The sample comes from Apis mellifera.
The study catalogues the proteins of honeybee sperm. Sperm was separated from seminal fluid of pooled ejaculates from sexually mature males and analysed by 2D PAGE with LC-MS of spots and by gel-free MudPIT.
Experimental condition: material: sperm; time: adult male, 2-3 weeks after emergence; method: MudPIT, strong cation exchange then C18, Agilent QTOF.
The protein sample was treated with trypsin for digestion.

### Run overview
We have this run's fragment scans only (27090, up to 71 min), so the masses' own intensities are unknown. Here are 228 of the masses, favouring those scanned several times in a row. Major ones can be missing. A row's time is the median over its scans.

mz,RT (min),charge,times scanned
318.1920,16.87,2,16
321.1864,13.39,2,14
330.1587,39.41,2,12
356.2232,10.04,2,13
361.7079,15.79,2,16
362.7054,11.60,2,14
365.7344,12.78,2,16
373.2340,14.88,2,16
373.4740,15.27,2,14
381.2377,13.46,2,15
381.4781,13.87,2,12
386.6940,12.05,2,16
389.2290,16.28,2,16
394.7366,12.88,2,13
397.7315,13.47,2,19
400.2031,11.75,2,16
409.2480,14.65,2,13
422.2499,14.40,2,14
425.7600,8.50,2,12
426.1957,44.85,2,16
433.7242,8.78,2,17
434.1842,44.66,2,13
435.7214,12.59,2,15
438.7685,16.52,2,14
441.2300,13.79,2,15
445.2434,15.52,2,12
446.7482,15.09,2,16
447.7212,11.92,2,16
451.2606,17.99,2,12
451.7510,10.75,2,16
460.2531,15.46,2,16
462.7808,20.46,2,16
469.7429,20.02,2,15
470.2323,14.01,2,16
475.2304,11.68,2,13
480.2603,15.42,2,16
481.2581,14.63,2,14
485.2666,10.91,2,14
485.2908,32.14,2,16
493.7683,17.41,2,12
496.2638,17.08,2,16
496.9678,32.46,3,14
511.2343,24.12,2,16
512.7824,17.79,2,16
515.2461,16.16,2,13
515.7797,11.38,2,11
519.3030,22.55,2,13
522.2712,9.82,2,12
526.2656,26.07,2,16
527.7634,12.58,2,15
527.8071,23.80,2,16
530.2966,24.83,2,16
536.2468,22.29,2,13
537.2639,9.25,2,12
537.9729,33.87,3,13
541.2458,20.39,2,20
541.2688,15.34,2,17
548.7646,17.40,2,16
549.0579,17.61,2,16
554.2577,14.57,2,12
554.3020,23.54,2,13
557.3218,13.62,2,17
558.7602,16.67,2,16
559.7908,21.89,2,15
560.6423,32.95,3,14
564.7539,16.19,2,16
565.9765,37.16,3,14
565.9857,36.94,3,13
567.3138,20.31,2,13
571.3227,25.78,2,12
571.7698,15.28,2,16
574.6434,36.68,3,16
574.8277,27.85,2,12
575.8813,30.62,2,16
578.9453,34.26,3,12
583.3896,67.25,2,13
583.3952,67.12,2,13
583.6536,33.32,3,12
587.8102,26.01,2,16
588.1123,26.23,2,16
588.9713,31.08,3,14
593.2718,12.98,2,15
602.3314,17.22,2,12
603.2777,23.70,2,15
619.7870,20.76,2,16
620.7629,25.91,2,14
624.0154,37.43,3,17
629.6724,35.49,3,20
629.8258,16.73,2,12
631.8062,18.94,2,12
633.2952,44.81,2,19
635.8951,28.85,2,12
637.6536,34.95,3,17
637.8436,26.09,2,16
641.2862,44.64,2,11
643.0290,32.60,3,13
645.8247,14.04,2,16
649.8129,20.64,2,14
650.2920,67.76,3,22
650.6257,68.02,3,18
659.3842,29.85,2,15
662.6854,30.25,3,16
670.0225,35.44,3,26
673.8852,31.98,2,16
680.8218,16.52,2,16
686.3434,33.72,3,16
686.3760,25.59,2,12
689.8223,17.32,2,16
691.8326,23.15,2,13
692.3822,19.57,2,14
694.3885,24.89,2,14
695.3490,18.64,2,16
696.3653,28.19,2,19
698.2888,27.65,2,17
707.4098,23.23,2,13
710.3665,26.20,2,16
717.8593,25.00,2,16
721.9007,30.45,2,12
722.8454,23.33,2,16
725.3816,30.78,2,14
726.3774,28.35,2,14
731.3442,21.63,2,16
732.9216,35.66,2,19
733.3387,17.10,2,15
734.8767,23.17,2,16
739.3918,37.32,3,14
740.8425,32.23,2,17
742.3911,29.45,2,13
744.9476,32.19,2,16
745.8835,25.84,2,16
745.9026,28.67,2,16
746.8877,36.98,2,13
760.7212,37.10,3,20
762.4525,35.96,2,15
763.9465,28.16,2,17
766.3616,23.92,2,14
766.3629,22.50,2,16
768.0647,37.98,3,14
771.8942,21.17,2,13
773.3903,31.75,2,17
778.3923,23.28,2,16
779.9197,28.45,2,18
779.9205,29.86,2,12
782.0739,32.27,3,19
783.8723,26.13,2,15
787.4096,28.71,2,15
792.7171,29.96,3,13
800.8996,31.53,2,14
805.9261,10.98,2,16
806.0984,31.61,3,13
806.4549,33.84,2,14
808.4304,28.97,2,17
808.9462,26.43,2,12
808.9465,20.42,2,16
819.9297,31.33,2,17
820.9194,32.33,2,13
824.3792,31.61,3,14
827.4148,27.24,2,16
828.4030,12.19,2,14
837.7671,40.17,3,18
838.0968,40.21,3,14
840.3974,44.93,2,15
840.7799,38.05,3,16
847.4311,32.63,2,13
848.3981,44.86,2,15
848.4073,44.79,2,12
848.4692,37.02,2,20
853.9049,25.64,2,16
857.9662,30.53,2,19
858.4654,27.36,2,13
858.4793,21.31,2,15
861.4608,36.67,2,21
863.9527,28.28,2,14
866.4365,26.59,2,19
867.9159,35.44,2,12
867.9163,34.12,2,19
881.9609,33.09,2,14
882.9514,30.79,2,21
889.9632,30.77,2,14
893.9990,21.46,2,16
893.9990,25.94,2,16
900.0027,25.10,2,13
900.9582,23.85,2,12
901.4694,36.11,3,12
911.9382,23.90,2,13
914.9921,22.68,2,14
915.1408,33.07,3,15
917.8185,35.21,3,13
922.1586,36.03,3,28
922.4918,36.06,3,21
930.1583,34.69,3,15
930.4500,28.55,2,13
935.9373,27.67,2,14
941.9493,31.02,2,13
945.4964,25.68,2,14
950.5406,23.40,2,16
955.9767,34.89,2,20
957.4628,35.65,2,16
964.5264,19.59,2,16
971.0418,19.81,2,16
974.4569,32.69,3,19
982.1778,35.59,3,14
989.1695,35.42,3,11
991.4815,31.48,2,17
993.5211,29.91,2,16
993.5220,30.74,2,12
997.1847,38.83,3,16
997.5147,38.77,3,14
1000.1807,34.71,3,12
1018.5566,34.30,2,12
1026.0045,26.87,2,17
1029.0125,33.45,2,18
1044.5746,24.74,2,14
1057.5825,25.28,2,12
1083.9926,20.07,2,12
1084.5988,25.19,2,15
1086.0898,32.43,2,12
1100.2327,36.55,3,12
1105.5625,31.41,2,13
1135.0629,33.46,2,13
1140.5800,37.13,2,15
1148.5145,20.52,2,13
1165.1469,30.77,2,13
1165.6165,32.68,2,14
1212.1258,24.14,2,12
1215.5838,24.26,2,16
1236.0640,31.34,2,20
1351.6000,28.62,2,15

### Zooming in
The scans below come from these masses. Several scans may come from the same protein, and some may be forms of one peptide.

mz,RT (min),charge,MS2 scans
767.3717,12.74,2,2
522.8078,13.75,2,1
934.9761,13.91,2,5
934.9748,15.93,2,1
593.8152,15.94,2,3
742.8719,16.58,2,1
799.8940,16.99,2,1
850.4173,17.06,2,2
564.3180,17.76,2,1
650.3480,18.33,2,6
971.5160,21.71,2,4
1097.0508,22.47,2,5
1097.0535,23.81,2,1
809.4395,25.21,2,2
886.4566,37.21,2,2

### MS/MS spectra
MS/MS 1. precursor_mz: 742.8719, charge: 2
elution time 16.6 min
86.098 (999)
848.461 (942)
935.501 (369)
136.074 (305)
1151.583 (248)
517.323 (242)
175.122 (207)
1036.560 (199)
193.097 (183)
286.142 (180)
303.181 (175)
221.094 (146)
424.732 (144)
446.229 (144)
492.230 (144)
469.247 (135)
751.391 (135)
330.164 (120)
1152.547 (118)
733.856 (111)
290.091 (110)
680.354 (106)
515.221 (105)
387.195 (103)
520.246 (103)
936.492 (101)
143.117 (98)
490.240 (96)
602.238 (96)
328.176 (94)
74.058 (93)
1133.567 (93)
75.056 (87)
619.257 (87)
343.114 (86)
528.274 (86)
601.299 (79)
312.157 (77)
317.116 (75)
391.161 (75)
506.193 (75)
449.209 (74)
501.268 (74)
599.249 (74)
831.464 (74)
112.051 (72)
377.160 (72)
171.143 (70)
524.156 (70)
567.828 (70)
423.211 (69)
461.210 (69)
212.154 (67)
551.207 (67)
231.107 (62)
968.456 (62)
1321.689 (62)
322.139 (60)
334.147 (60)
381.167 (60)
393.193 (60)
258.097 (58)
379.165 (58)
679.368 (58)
Candidate peptides:
1. YGIDTSPAYTIAGR	0.99
Peaks accounted for: y1 175.12 | y3 303.18 | y5 517.32 | y6 680.35 | y7 751.39 | y8 848.46 | y8^2+ 424.73 | y9 935.50 | y10 1036.56 | y11 1151.58 | y13 1321.69 | b2 221.09 | b4 449.21 | b9 968.46 | y3-17 286.14 | y8-17 831.46 | y11-18 1133.57 | b6-18 619.26 | a2 193.10 | precursor-18^2+ 733.86 | int GIDT 387.20 | imm T 74.06 | imm L/I 86.10 | imm Y 136.07 | y9 13C 936.49

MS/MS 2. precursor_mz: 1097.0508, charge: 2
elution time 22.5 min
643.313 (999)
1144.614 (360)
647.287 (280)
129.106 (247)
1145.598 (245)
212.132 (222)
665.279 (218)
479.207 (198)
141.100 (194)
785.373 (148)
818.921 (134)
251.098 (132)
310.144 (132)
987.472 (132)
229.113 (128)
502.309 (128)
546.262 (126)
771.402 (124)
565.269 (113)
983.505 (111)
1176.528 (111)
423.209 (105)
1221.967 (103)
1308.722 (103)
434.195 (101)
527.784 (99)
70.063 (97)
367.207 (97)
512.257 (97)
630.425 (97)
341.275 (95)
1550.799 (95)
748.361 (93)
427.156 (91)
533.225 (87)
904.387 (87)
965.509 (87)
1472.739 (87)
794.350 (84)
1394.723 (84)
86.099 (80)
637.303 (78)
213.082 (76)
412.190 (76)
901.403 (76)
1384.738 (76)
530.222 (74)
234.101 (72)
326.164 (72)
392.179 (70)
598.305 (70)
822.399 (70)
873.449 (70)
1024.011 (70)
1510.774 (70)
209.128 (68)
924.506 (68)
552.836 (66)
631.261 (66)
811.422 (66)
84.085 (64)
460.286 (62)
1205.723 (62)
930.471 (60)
Candidate peptides:
1. DIYSWQQKPIYKPPDIAM	0.99
Peaks accounted for: y5 546.26 | y6 643.31 | y7 771.40 | y10 1144.61 | b2 229.11 | b3 392.18 | b4 479.21 | b5 665.28 | b12 1550.80 | b15^2+ 930.47 | y13-18 1510.77 | b5-18 647.29 | b7-17 904.39 | b9-17^2+ 565.27 | a5 637.30 | int PPD 310.14 | int PDI 326.16 | int KPIY 502.31 | imm P 70.06 | imm L/I 86.10

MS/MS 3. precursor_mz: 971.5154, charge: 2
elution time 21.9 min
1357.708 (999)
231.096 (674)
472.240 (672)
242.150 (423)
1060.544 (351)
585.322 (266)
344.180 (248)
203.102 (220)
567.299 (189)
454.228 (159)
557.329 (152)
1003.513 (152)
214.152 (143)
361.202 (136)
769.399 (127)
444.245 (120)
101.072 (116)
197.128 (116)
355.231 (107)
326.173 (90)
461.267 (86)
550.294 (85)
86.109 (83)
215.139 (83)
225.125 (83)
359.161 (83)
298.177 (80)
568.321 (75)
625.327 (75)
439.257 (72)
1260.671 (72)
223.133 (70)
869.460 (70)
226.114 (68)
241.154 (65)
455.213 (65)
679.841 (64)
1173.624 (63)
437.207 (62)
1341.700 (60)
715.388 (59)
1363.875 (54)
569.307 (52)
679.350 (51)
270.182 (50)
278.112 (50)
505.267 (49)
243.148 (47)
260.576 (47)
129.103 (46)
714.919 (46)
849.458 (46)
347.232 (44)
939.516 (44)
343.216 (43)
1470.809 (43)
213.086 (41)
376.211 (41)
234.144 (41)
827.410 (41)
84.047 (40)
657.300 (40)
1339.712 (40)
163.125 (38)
Candidate peptides:
1. TEIQIPSIGPGPQYNISK	0.99
Peaks accounted for: y2 234.14 | y3 347.23 | y4 461.27 | y7 849.46 | y9 1003.51 | y10 1060.54 | y11 1173.62 | y12 1260.67 | y13 1357.71 | y13^2+ 679.35 | y14 1470.81 | b2 231.10 | b3 344.18 | b4 472.24 | b5 585.32 | b7 769.40 | b9 939.52 | y1-18 129.10 | y4-17 444.25 | y13-18 1339.71 | b2-18 213.09 | b3-18 326.17 | b4-18 454.23 | b4-17 455.21 | b5-18 567.30 | a2 203.10 | a5 557.33 | int IQ-28 214.15 | int PQ 226.11 | int IQ 242.15 | int YN 278.11 | int IPS 298.18 | int IQI 355.23 | int PGPQYN 657.30 | imm E-18 84.05 | imm Q 101.07 | y13^2+ 13C 679.84

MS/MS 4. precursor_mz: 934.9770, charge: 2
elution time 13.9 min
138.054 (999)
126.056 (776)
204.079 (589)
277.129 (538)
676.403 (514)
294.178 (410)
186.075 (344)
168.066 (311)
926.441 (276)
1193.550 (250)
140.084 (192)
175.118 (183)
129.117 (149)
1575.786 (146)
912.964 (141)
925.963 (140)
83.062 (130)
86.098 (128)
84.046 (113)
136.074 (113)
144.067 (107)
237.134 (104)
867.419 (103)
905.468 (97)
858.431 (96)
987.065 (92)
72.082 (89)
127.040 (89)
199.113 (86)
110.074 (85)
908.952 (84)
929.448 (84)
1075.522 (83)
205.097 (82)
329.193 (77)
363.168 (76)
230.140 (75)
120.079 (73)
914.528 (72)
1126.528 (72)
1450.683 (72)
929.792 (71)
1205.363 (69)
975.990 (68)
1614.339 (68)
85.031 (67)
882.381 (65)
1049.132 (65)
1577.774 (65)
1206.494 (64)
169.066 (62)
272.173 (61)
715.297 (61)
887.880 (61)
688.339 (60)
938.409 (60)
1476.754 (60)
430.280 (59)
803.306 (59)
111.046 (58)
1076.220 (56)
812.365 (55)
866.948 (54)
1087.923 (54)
Candidate peptides:
1. HRPMIGTGPMDSITTVR	0.60
2. something else	0.40
Peaks accounted for: y1 175.12 | y6 676.40 | y15 1575.79 | b11 1193.55 | b13-18^2+ 688.34 | b15-18 1577.77 | precursor-18^2+ 925.96 | precursor-17^2+ 926.44 | imm V 72.08 | imm L/I 86.10 | imm H 110.07

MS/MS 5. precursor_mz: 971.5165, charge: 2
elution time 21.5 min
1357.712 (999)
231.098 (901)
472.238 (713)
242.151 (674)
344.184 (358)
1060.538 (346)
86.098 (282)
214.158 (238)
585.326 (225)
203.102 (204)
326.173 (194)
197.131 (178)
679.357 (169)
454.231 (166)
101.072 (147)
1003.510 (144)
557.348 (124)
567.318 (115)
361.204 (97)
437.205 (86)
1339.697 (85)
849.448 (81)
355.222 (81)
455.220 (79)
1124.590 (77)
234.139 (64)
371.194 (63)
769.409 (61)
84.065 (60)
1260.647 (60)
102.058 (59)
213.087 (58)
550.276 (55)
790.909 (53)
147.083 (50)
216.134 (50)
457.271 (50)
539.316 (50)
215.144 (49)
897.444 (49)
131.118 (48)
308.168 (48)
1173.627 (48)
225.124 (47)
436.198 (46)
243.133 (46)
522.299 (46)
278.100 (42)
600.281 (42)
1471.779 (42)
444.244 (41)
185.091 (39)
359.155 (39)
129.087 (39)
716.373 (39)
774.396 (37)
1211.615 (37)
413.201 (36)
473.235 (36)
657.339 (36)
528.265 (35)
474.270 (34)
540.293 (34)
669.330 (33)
Same precursor as scan 3 and at about the same time. Shared peaks include that scan's b7, y7, y9, y10, y11, y12, y13 and y13^2+.
Candidate peptides:
1. TEIQIPSIGPGPQYNISK	0.99
Peaks accounted for: y7 849.45 | y9 1003.51 | y10 1060.54 | y11 1173.63 | y12 1260.65 | y13 1357.71 | y13^2+ 679.36 | b2 231.10 | b3 344.18 | b4 472.24 | b5 585.33 | b7 769.41 | y2-18 216.13 | y4-17 444.24 | y13-18 1339.70 | b2-18 213.09 | b3-18 326.17 | b4-18 454.23 | b4-17 455.22 | b5-18 567.32 | a2 203.10 | int PS 185.09 | int IQ-28 214.16 | int EI-18 225.12 | int IQ 242.15 | int EI 243.13 | int EIQ 371.19 | imm L/I 86.10 | imm Q 101.07 | imm E 102.06 | b4 13C 473.24

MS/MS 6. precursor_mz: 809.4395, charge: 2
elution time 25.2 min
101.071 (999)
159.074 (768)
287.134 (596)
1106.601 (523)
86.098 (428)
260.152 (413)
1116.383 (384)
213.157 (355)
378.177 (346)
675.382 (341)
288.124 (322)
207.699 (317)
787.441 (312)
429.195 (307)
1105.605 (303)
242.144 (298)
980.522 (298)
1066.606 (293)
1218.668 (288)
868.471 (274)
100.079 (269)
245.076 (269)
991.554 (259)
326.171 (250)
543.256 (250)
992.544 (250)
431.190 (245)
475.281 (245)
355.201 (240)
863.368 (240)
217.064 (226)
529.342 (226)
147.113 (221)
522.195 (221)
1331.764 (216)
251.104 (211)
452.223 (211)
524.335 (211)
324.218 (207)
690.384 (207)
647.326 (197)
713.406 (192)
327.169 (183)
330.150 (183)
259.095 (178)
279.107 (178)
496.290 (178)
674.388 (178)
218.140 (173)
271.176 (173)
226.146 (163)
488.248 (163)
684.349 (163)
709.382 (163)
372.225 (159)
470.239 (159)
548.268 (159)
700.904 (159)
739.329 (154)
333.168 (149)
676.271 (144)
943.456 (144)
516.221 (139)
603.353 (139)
Candidate peptides:
1. TGQIINGFIVDEIAK	0.90
Peaks accounted for: y1 147.11 | y6 674.39 | y7 787.44 | y9 991.55 | y9^2+ 496.29 | y10 1105.61 | y11 1218.67 | y12 1331.76 | b2 159.07 | b3 287.13 | b7 684.35 | int DEIA 429.20 | imm L/I 86.10 | imm Q 101.07 | y9 13C 992.54

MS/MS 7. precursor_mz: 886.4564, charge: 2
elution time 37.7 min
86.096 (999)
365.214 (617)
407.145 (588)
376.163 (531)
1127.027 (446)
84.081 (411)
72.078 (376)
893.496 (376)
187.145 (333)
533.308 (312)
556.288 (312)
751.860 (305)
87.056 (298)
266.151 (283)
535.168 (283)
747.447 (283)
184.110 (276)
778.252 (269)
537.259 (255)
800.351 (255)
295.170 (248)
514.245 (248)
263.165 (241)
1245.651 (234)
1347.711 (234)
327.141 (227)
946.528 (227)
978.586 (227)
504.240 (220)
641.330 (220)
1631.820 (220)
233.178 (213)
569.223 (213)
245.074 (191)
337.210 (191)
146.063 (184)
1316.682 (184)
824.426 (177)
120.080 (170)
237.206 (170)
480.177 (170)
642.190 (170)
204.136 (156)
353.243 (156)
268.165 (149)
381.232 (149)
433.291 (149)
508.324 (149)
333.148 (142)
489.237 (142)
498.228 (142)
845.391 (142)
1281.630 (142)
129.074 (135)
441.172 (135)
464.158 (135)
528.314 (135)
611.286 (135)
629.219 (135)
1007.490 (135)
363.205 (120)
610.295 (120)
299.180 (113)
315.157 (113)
Candidate peptides: unidentified

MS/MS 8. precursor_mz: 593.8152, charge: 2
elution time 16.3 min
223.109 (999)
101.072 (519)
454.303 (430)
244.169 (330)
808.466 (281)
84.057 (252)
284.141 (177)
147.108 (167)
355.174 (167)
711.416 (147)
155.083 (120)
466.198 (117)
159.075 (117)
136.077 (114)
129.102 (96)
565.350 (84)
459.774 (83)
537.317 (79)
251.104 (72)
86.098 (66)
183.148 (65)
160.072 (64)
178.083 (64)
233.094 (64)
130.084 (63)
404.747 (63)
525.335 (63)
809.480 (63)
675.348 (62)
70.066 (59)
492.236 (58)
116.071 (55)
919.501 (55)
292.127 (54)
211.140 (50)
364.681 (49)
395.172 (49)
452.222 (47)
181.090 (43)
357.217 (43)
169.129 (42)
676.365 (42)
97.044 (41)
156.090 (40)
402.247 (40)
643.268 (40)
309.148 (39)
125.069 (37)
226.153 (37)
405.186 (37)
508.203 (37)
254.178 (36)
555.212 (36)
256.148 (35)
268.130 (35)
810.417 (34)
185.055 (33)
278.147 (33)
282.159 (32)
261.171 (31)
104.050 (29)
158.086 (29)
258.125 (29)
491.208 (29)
Candidate peptides:
1. SYQPWAPLPK	0.99
Peaks accounted for: y1 147.11 | y2 244.17 | y4 454.30 | y5 525.34 | y6 711.42 | y7 808.47 | y7^2+ 404.75 | b2 251.10 | y1-18 129.10 | y1-17 130.08 | y2-18 226.15 | y8-17 919.50 | b2-18 233.09 | a2 223.11 | int PL-28 183.15 | int PL 211.14 | int PW-28 256.15 | int WA 258.13 | int PW 284.14 | int YQ 292.13 | int PWA 355.17 | int PWAP 452.22 | imm P 70.07 | imm L/I 86.10 | imm Q 101.07 | imm Y 136.08 | y7 13C 809.48

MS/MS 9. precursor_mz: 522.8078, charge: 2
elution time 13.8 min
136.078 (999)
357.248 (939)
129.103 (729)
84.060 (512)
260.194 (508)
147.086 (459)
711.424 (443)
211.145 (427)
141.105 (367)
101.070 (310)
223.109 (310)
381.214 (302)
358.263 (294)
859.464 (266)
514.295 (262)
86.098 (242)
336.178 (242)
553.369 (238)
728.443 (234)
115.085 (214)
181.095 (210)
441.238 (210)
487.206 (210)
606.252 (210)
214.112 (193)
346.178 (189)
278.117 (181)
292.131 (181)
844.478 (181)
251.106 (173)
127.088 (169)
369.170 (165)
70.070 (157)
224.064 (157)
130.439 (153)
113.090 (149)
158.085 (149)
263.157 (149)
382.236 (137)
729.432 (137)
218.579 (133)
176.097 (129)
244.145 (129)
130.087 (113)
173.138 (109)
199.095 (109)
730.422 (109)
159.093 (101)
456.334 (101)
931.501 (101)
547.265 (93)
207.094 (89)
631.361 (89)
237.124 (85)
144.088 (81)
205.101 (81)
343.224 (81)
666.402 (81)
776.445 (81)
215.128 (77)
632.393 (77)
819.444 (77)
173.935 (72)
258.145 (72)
Candidate peptides:
1. LSYQPVPIK	0.99
Peaks accounted for: y2 260.19 | y3 357.25 | y4 456.33 | y5 553.37 | y7 844.48 | y8 931.50 | y1-18 129.10 | y1-17 130.09 | b3-18 346.18 | a3 336.18 | precursor-17^2+ 514.30 | imm L/I 86.10 | imm Q 101.07 | imm Y 136.08

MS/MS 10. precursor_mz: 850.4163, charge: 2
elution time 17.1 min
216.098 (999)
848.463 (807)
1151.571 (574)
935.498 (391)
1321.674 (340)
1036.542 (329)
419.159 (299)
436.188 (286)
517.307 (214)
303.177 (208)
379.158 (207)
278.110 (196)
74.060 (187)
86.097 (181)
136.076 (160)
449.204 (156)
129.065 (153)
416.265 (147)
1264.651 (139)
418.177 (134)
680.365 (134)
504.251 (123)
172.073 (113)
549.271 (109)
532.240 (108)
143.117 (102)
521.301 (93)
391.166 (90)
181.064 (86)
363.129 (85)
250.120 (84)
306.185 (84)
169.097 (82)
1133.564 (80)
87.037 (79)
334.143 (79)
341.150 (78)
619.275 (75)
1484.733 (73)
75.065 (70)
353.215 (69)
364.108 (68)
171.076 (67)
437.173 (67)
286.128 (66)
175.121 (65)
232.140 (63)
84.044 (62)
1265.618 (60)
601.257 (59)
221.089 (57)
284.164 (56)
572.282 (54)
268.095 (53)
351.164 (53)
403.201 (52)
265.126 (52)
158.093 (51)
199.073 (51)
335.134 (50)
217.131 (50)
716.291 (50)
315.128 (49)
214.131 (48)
Relative to scan 1, the neutral mass is about 215.09 Da heavier. Recurring here: scan 1's y1, y3, y6, y8, y9, y10, y11 and y13. Moved by the same mass: that scan's b2 to 436.19 (b4 here).
Candidate peptides:
1. TNYGIDTSPAYTIAGR	0.99
Peaks accounted for: y1 175.12 | y2 232.14 | y3 303.18 | y4 416.27 | y5 517.31 | y6 680.37 | y8 848.46 | y9 935.50 | y10 1036.54 | y11 1151.57 | y12 1264.65 | y13 1321.67 | y14 1484.73 | b2 216.10 | b3 379.16 | b4 436.19 | b5 549.27 | y1-17 158.09 | y2-18 214.13 | y11-18 1133.56 | b2-17 199.07 | b4-18 418.18 | b4-17 419.16 | b5-17 532.24 | a1 74.06 | a3 351.16 | int AG 129.07 | int PA 169.10 | int YG 221.09 | int NY-28 250.12 | int NY 278.11 | int NYG 335.13 | int YGID 449.20 | imm L/I 86.10 | imm Y 136.08

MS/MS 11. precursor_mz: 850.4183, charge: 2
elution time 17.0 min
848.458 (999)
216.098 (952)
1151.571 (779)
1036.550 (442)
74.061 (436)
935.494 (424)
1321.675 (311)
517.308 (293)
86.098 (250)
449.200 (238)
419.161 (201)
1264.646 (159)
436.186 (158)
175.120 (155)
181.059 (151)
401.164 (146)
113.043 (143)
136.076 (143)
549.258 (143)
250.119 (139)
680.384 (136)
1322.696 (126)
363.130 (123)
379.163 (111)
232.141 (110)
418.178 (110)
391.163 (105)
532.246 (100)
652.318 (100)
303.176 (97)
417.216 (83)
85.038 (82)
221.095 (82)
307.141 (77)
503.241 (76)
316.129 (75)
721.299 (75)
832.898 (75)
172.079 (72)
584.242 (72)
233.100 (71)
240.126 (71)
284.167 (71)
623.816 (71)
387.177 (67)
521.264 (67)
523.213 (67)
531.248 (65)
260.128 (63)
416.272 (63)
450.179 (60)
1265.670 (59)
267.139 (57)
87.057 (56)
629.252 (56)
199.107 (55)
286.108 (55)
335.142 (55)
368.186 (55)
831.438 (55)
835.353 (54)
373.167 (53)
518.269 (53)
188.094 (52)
The same precursor as scan 10 and at about the same time. Shared peaks include scan 10's y4, y5, y8, y9, y10, y11, y12 and y13.
Candidate peptides:
1. TNYGIDTSPAYTIAGR	0.99
Peaks accounted for: y1 175.12 | y2 232.14 | y3 303.18 | y4 416.27 | y5 517.31 | y6 680.38 | y8 848.46 | y9 935.49 | y10 1036.55 | y11 1151.57 | y12 1264.65 | y13 1321.68 | b2 216.10 | b3 379.16 | b4 436.19 | b5 549.26 | y8-17 831.44 | y12-18^2+ 623.82 | y13-18^2+ 652.32 | b4-18 418.18 | b4-17 419.16 | b5-18 531.25 | b5-17 532.25 | b8-17 835.35 | a1 74.06 | int YG 221.10 | int DTSP 401.16 | int YGID 449.20 | imm L/I 86.10 | imm N 87.06 | imm Y 136.08 | y12 13C 1265.67 | y13 13C 1322.70

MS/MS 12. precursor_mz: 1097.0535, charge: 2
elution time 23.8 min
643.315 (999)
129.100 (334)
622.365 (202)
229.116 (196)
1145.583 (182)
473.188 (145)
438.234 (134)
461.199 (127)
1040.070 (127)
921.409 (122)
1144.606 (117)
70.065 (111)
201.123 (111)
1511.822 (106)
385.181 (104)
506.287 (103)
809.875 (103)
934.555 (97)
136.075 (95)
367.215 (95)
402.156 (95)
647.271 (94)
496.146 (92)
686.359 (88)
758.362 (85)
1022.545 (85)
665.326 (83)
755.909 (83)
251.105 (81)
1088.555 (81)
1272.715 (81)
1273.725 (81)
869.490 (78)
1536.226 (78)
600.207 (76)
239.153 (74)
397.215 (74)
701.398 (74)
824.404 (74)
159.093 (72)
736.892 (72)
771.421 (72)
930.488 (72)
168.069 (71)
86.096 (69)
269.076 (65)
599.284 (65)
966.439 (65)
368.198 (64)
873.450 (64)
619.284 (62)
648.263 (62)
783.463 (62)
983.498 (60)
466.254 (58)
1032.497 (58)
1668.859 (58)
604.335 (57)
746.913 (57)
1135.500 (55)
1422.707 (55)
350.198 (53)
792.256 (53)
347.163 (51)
The same precursor as scan 2. The peaks in common include scan 2's b2, b15^2+, y6, y7 and y10.
Candidate peptides:
1. DIYSWQQKPIYKPPDIAM	0.90
Peaks accounted for: y6 643.32 | y7 771.42 | y10 1144.61 | y11 1272.72 | b2 229.12 | b7 921.41 | b11 1422.71 | b13^2+ 824.40 | b15^2+ 930.49 | b17^2+ 1022.55 | y13-17 1511.82 | y13-18^2+ 755.91 | b4-18 461.20 | b5-18 647.27 | b8-17 1032.50 | a2 201.12 | precursor-17^2+ 1088.56 | int YS 251.11 | int PDIA 397.22 | int KPPD 438.23 | imm P 70.07 | imm L/I 86.10 | imm Y 136.08 | imm W 159.09 | y11 13C 1273.73

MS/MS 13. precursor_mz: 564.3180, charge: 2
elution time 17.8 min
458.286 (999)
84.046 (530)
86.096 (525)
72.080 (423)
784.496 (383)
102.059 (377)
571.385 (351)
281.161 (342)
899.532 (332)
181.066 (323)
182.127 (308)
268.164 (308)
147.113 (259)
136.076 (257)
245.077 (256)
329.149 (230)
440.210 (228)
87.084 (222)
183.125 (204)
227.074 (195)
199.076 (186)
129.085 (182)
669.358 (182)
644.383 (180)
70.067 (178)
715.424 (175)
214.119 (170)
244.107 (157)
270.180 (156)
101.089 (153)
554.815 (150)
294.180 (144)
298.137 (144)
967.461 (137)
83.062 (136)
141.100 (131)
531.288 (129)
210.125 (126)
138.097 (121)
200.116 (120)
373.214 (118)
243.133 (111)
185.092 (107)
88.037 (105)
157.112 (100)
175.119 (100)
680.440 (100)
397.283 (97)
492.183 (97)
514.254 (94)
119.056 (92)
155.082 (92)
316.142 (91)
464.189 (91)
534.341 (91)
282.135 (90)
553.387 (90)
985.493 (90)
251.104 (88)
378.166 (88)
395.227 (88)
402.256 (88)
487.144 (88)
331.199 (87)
Candidate peptides:
1. EDVNVLPTLK	0.90
Peaks accounted for: y1 147.11 | y5 571.39 | y7 784.50 | b2 245.08 | int DVN 329.15 | imm P 70.07 | imm V 72.08 | imm E-18 84.05 | imm L/I 86.10 | imm D 88.04 | imm E 102.06

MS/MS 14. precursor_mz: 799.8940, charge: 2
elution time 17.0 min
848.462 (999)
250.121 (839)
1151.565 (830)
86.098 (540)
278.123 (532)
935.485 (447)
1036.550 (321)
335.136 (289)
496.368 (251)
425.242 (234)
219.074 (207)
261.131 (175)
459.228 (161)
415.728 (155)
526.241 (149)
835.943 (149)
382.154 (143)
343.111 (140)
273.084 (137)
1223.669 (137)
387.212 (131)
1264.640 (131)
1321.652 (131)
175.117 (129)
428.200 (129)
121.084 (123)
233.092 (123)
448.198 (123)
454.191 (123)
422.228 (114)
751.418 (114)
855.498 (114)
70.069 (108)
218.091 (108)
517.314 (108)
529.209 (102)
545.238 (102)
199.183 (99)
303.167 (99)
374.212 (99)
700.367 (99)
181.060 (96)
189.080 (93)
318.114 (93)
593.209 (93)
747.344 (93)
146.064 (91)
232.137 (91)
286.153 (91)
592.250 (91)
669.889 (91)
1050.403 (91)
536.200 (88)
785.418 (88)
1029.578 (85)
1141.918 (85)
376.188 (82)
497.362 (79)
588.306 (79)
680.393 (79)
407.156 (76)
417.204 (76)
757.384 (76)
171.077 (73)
Compared with scan 10, the neutral mass is about 101.04 Da lighter. Recurring here: that scan's y2, y5, y8, y9, y10, y11, y12 and y13. Moved by the same mass: that scan's b4 to 335.14 (b3 here).
Candidate peptides:
1. NYGIDTSPAYTIAGR	0.99
Peaks accounted for: y1 175.12 | y2 232.14 | y3 303.17 | y5 517.31 | y6 680.39 | y7 751.42 | y8 848.46 | y9 935.49 | y10 1036.55 | y11 1151.57 | y12 1264.64 | y13 1321.65 | b2 278.12 | b3 335.14 | y3-17 286.15 | y8-18^2+ 415.73 | y9-18^2+ 459.23 | b3-17 318.11 | b5-18 545.24 | a2 250.12 | imm L/I 86.10

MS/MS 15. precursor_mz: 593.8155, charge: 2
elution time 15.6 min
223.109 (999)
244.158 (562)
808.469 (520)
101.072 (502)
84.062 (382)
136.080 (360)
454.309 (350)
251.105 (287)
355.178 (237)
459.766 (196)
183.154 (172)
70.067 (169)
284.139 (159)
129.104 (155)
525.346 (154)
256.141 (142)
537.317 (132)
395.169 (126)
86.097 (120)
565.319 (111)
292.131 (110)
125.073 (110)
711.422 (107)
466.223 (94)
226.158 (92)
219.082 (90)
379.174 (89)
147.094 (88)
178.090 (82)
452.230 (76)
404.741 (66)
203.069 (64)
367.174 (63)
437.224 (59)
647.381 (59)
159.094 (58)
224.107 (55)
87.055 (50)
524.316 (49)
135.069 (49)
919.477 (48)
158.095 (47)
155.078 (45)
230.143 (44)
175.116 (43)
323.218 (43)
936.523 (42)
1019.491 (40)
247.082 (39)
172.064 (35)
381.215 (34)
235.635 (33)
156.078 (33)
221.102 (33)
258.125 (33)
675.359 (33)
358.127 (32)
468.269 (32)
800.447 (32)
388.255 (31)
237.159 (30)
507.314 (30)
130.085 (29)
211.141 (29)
The same precursor as scan 8. The peaks in common include that scan's b2, y4, y5, y6, y7 and y7^2+.
Candidate peptides:
1. SYQPWAPLPK	0.99
Peaks accounted for: y2 244.16 | y4 454.31 | y5 525.35 | y6 711.42 | y7 808.47 | y7^2+ 404.74 | y8 936.52 | b2 251.11 | b3 379.17 | y1-18 129.10 | y1-17 130.09 | y2-18 226.16 | y8-17 919.48 | a2 223.11 | int PL 211.14 | int PW-28 256.14 | int WA 258.13 | int PW 284.14 | int YQ 292.13 | int PWA 355.18 | int PWAP 452.23 | int WAPL 468.27 | int PWAPL 565.32 | imm P 70.07 | imm L/I 86.10 | imm Q 101.07 | imm W 159.09

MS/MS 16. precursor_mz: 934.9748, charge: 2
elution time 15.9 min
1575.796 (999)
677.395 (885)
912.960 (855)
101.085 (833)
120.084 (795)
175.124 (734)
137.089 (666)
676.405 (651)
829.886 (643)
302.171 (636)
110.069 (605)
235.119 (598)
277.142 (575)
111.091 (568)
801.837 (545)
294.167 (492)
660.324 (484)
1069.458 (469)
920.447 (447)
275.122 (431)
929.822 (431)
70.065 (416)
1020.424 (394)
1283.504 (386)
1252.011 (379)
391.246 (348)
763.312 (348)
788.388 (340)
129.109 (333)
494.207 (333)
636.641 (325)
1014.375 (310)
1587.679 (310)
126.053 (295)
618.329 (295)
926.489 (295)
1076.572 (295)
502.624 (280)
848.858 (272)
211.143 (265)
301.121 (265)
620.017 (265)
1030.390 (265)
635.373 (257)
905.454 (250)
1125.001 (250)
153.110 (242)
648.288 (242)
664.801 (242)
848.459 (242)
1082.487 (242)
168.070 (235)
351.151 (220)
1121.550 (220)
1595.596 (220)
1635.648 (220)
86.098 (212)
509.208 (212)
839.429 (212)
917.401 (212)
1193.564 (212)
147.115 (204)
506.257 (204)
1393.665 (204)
Candidate peptides:
1. HRPMIGTGPMDSITTVR	0.90
Peaks accounted for: y1 175.12 | y6 676.41 | y10 1076.57 | y15 1575.80 | y15^2+ 788.39 | b2 294.17 | b5 635.37 | b11 1193.56 | b13 1393.67 | y8-17 905.45 | b2-17 277.14 | b5-17 618.33 | b16-17^2+ 839.43 | precursor-17^2+ 926.49 | int SIT 302.17 | imm P 70.07 | imm L/I 86.10 | imm H 110.07

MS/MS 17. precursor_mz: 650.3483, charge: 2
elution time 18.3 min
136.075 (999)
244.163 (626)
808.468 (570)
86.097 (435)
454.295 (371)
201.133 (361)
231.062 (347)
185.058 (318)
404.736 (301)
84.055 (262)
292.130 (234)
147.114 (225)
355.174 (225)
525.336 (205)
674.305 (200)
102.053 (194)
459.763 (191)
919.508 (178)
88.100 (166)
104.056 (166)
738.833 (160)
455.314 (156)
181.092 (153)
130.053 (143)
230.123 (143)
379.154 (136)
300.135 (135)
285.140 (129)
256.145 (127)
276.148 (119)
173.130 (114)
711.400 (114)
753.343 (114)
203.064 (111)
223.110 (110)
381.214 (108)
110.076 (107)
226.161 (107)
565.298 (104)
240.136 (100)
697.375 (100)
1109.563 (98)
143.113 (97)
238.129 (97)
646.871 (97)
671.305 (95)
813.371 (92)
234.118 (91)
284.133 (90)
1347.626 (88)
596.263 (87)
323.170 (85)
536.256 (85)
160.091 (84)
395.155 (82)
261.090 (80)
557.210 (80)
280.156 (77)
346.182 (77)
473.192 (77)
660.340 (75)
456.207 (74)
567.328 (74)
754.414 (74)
Relative to scan 15, the neutral mass is about 113.07 Da heavier. The peaks in common include scan 15's y2, y5, y7 and y7^2+.
Candidate peptides:
1. LSYQPWAPLPK	0.85
2. something else	0.15
Peaks accounted for: y1 147.11 | y2 244.16 | y4 454.30 | y5 525.34 | y6 711.40 | y7 808.47 | y7^2+ 404.74 | y8-17 919.51 | b3-18 346.18 | a2 173.13 | int PWA 355.17 | int SYQ 379.15 | imm L/I 86.10 | imm Y 136.08

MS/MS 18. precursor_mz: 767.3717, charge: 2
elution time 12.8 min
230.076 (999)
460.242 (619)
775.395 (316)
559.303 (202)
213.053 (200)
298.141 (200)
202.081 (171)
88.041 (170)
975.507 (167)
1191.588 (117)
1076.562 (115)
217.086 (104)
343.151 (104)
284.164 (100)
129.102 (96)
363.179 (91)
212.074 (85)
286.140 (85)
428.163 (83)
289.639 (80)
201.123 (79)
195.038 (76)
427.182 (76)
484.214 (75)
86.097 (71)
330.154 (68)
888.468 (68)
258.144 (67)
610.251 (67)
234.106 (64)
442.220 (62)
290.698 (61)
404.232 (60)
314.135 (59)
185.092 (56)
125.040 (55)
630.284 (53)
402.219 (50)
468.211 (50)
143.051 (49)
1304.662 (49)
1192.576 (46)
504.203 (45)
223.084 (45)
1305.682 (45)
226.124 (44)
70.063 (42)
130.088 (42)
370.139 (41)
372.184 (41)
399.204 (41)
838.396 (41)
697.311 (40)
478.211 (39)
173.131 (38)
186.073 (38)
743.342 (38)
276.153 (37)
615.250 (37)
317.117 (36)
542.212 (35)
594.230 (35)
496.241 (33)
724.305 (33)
Candidate peptides:
1. DNIDTSISEVPSEK	0.90
Peaks accounted for: y2 276.15 | y3 363.18 | y4 460.24 | y5 559.30 | y7 775.40 | y8 888.47 | y9 975.51 | y10 1076.56 | y11 1191.59 | y12 1304.66 | b2 230.08 | b3 343.15 | y1-18 129.10 | y1-17 130.09 | y2-18 258.14 | y4-18 442.22 | b2-18 212.07 | b2-17 213.05 | b5-17 542.21 | a1 88.04 | a2 202.08 | int SI-28 173.13 | int PS 185.09 | int SI 201.12 | int DT 217.09 | int VPS 284.16 | int PSE 314.14 | imm P 70.06 | imm L/I 86.10 | y11 13C 1192.58 | y12 13C 1305.68

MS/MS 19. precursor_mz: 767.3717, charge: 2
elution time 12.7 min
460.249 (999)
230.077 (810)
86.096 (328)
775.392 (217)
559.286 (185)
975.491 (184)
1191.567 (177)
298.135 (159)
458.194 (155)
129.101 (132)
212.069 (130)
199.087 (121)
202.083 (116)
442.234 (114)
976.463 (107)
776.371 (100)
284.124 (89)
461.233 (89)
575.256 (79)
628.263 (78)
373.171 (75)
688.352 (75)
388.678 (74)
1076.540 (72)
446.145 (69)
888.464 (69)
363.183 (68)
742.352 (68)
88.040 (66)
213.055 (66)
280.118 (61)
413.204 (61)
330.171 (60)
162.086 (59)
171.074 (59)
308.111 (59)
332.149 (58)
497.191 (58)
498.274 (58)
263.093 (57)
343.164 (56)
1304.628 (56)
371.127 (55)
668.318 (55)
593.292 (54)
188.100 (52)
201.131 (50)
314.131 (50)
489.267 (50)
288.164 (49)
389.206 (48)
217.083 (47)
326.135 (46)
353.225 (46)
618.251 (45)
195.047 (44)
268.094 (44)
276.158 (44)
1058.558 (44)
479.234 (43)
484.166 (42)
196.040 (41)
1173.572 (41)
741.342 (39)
Same precursor as scan 18 and at about the same time. The peaks in common include scan 18's y2, y3, y4, y7, y8, y9, y10 and y11.
Candidate peptides:
1. DNIDTSISEVPSEK	0.90
Peaks accounted for: y2 276.16 | y3 363.18 | y4 460.25 | y6 688.35 | y7 775.39 | y8 888.46 | y9 975.49 | y10 1076.54 | y11 1191.57 | y12 1304.63 | b2 230.08 | b3 343.16 | b4 458.19 | y1-18 129.10 | y4-18 442.23 | y9-18^2+ 479.23 | y10-18 1058.56 | y11-18 1173.57 | b2-18 212.07 | b2-17 213.06 | b3-17 326.14 | b6-18 628.26 | b7-18 741.34 | b7-17 742.35 | a1 88.04 | a2 202.08 | int DT 217.08 | int PSE 314.13 | int IDT 330.17 | int TSIS 389.21 | int SEVP 413.20 | imm L/I 86.10

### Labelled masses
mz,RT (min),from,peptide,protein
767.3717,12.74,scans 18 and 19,DNIDTSISEVPSEK,"Presequence protease, mitochondrial (A0A7M7H675)"
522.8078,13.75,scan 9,LSYQPVPIK,Phosphatidylinositol 4-kinase type 2 (A0A7M7IJZ0)
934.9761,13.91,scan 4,HRPMIGTGPMDSITTVR (uncertain),"Phosphatidylinositol 4-kinase type 2 (A0A7M7IJZ0), if the peptide is right"
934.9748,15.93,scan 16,HRPMIGTGPMDSITTVR,Phosphatidylinositol 4-kinase type 2 (A0A7M7IJZ0)
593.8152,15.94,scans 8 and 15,SYQPWAPLPK,Phosphatidylinositol 4-kinase type 2 (A0A7M7IJZ0)
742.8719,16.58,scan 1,YGIDTSPAYTIAGR,Outer dense fiber protein 3B-like (A0A7M7MVW1)
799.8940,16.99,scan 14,NYGIDTSPAYTIAGR,Outer dense fiber protein 3B-like (A0A7M7MVW1)
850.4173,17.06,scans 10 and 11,TNYGIDTSPAYTIAGR,Outer dense fiber protein 3B-like (A0A7M7MVW1)
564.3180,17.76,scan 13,EDVNVLPTLK,"Presequence protease, mitochondrial (A0A7M7H675)"
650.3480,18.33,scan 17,LSYQPWAPLPK,Phosphatidylinositol 4-kinase type 2 (A0A7M7IJZ0)
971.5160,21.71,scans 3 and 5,TEIQIPSIGPGPQYNISK,Outer dense fiber protein 3B-like (A0A7M7MVW1)
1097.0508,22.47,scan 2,DIYSWQQKPIYKPPDIAM,Phosphatidylinositol 4-kinase type 2 (A0A7M7IJZ0)
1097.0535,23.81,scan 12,DIYSWQQKPIYKPPDIAM,Phosphatidylinositol 4-kinase type 2 (A0A7M7IJZ0)
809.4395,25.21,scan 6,TGQIINGFIVDEIAK,"Presequence protease, mitochondrial (A0A7M7H675)"
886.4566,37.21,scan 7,unassigned,-

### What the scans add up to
- Scans 1, 3, 5, 10, 11 and 14: 4 peptides of Outer dense fiber protein 3B-like (LOC113219360, A0A7M7MVW1). These scans cover residues 35-52 and 54-69 of its 84 residues.
- Scans 2, 8, 9, 12, 15, 16 and 17: 5 peptides of Phosphatidylinositol 4-kinase type 2 (LOC725812, A0A7M7IJZ0). These scans cover residues 524-540, 610-618, 621-638 and 819-829 of its 888 residues. Scan 4 may belong here too.
- Scans 6, 13, 18 and 19: 3 peptides of Presequence protease, mitochondrial (413657, A0A7M7H675). These scans cover residues 51-65, 298-311 and 562-571 of its 1033 residues.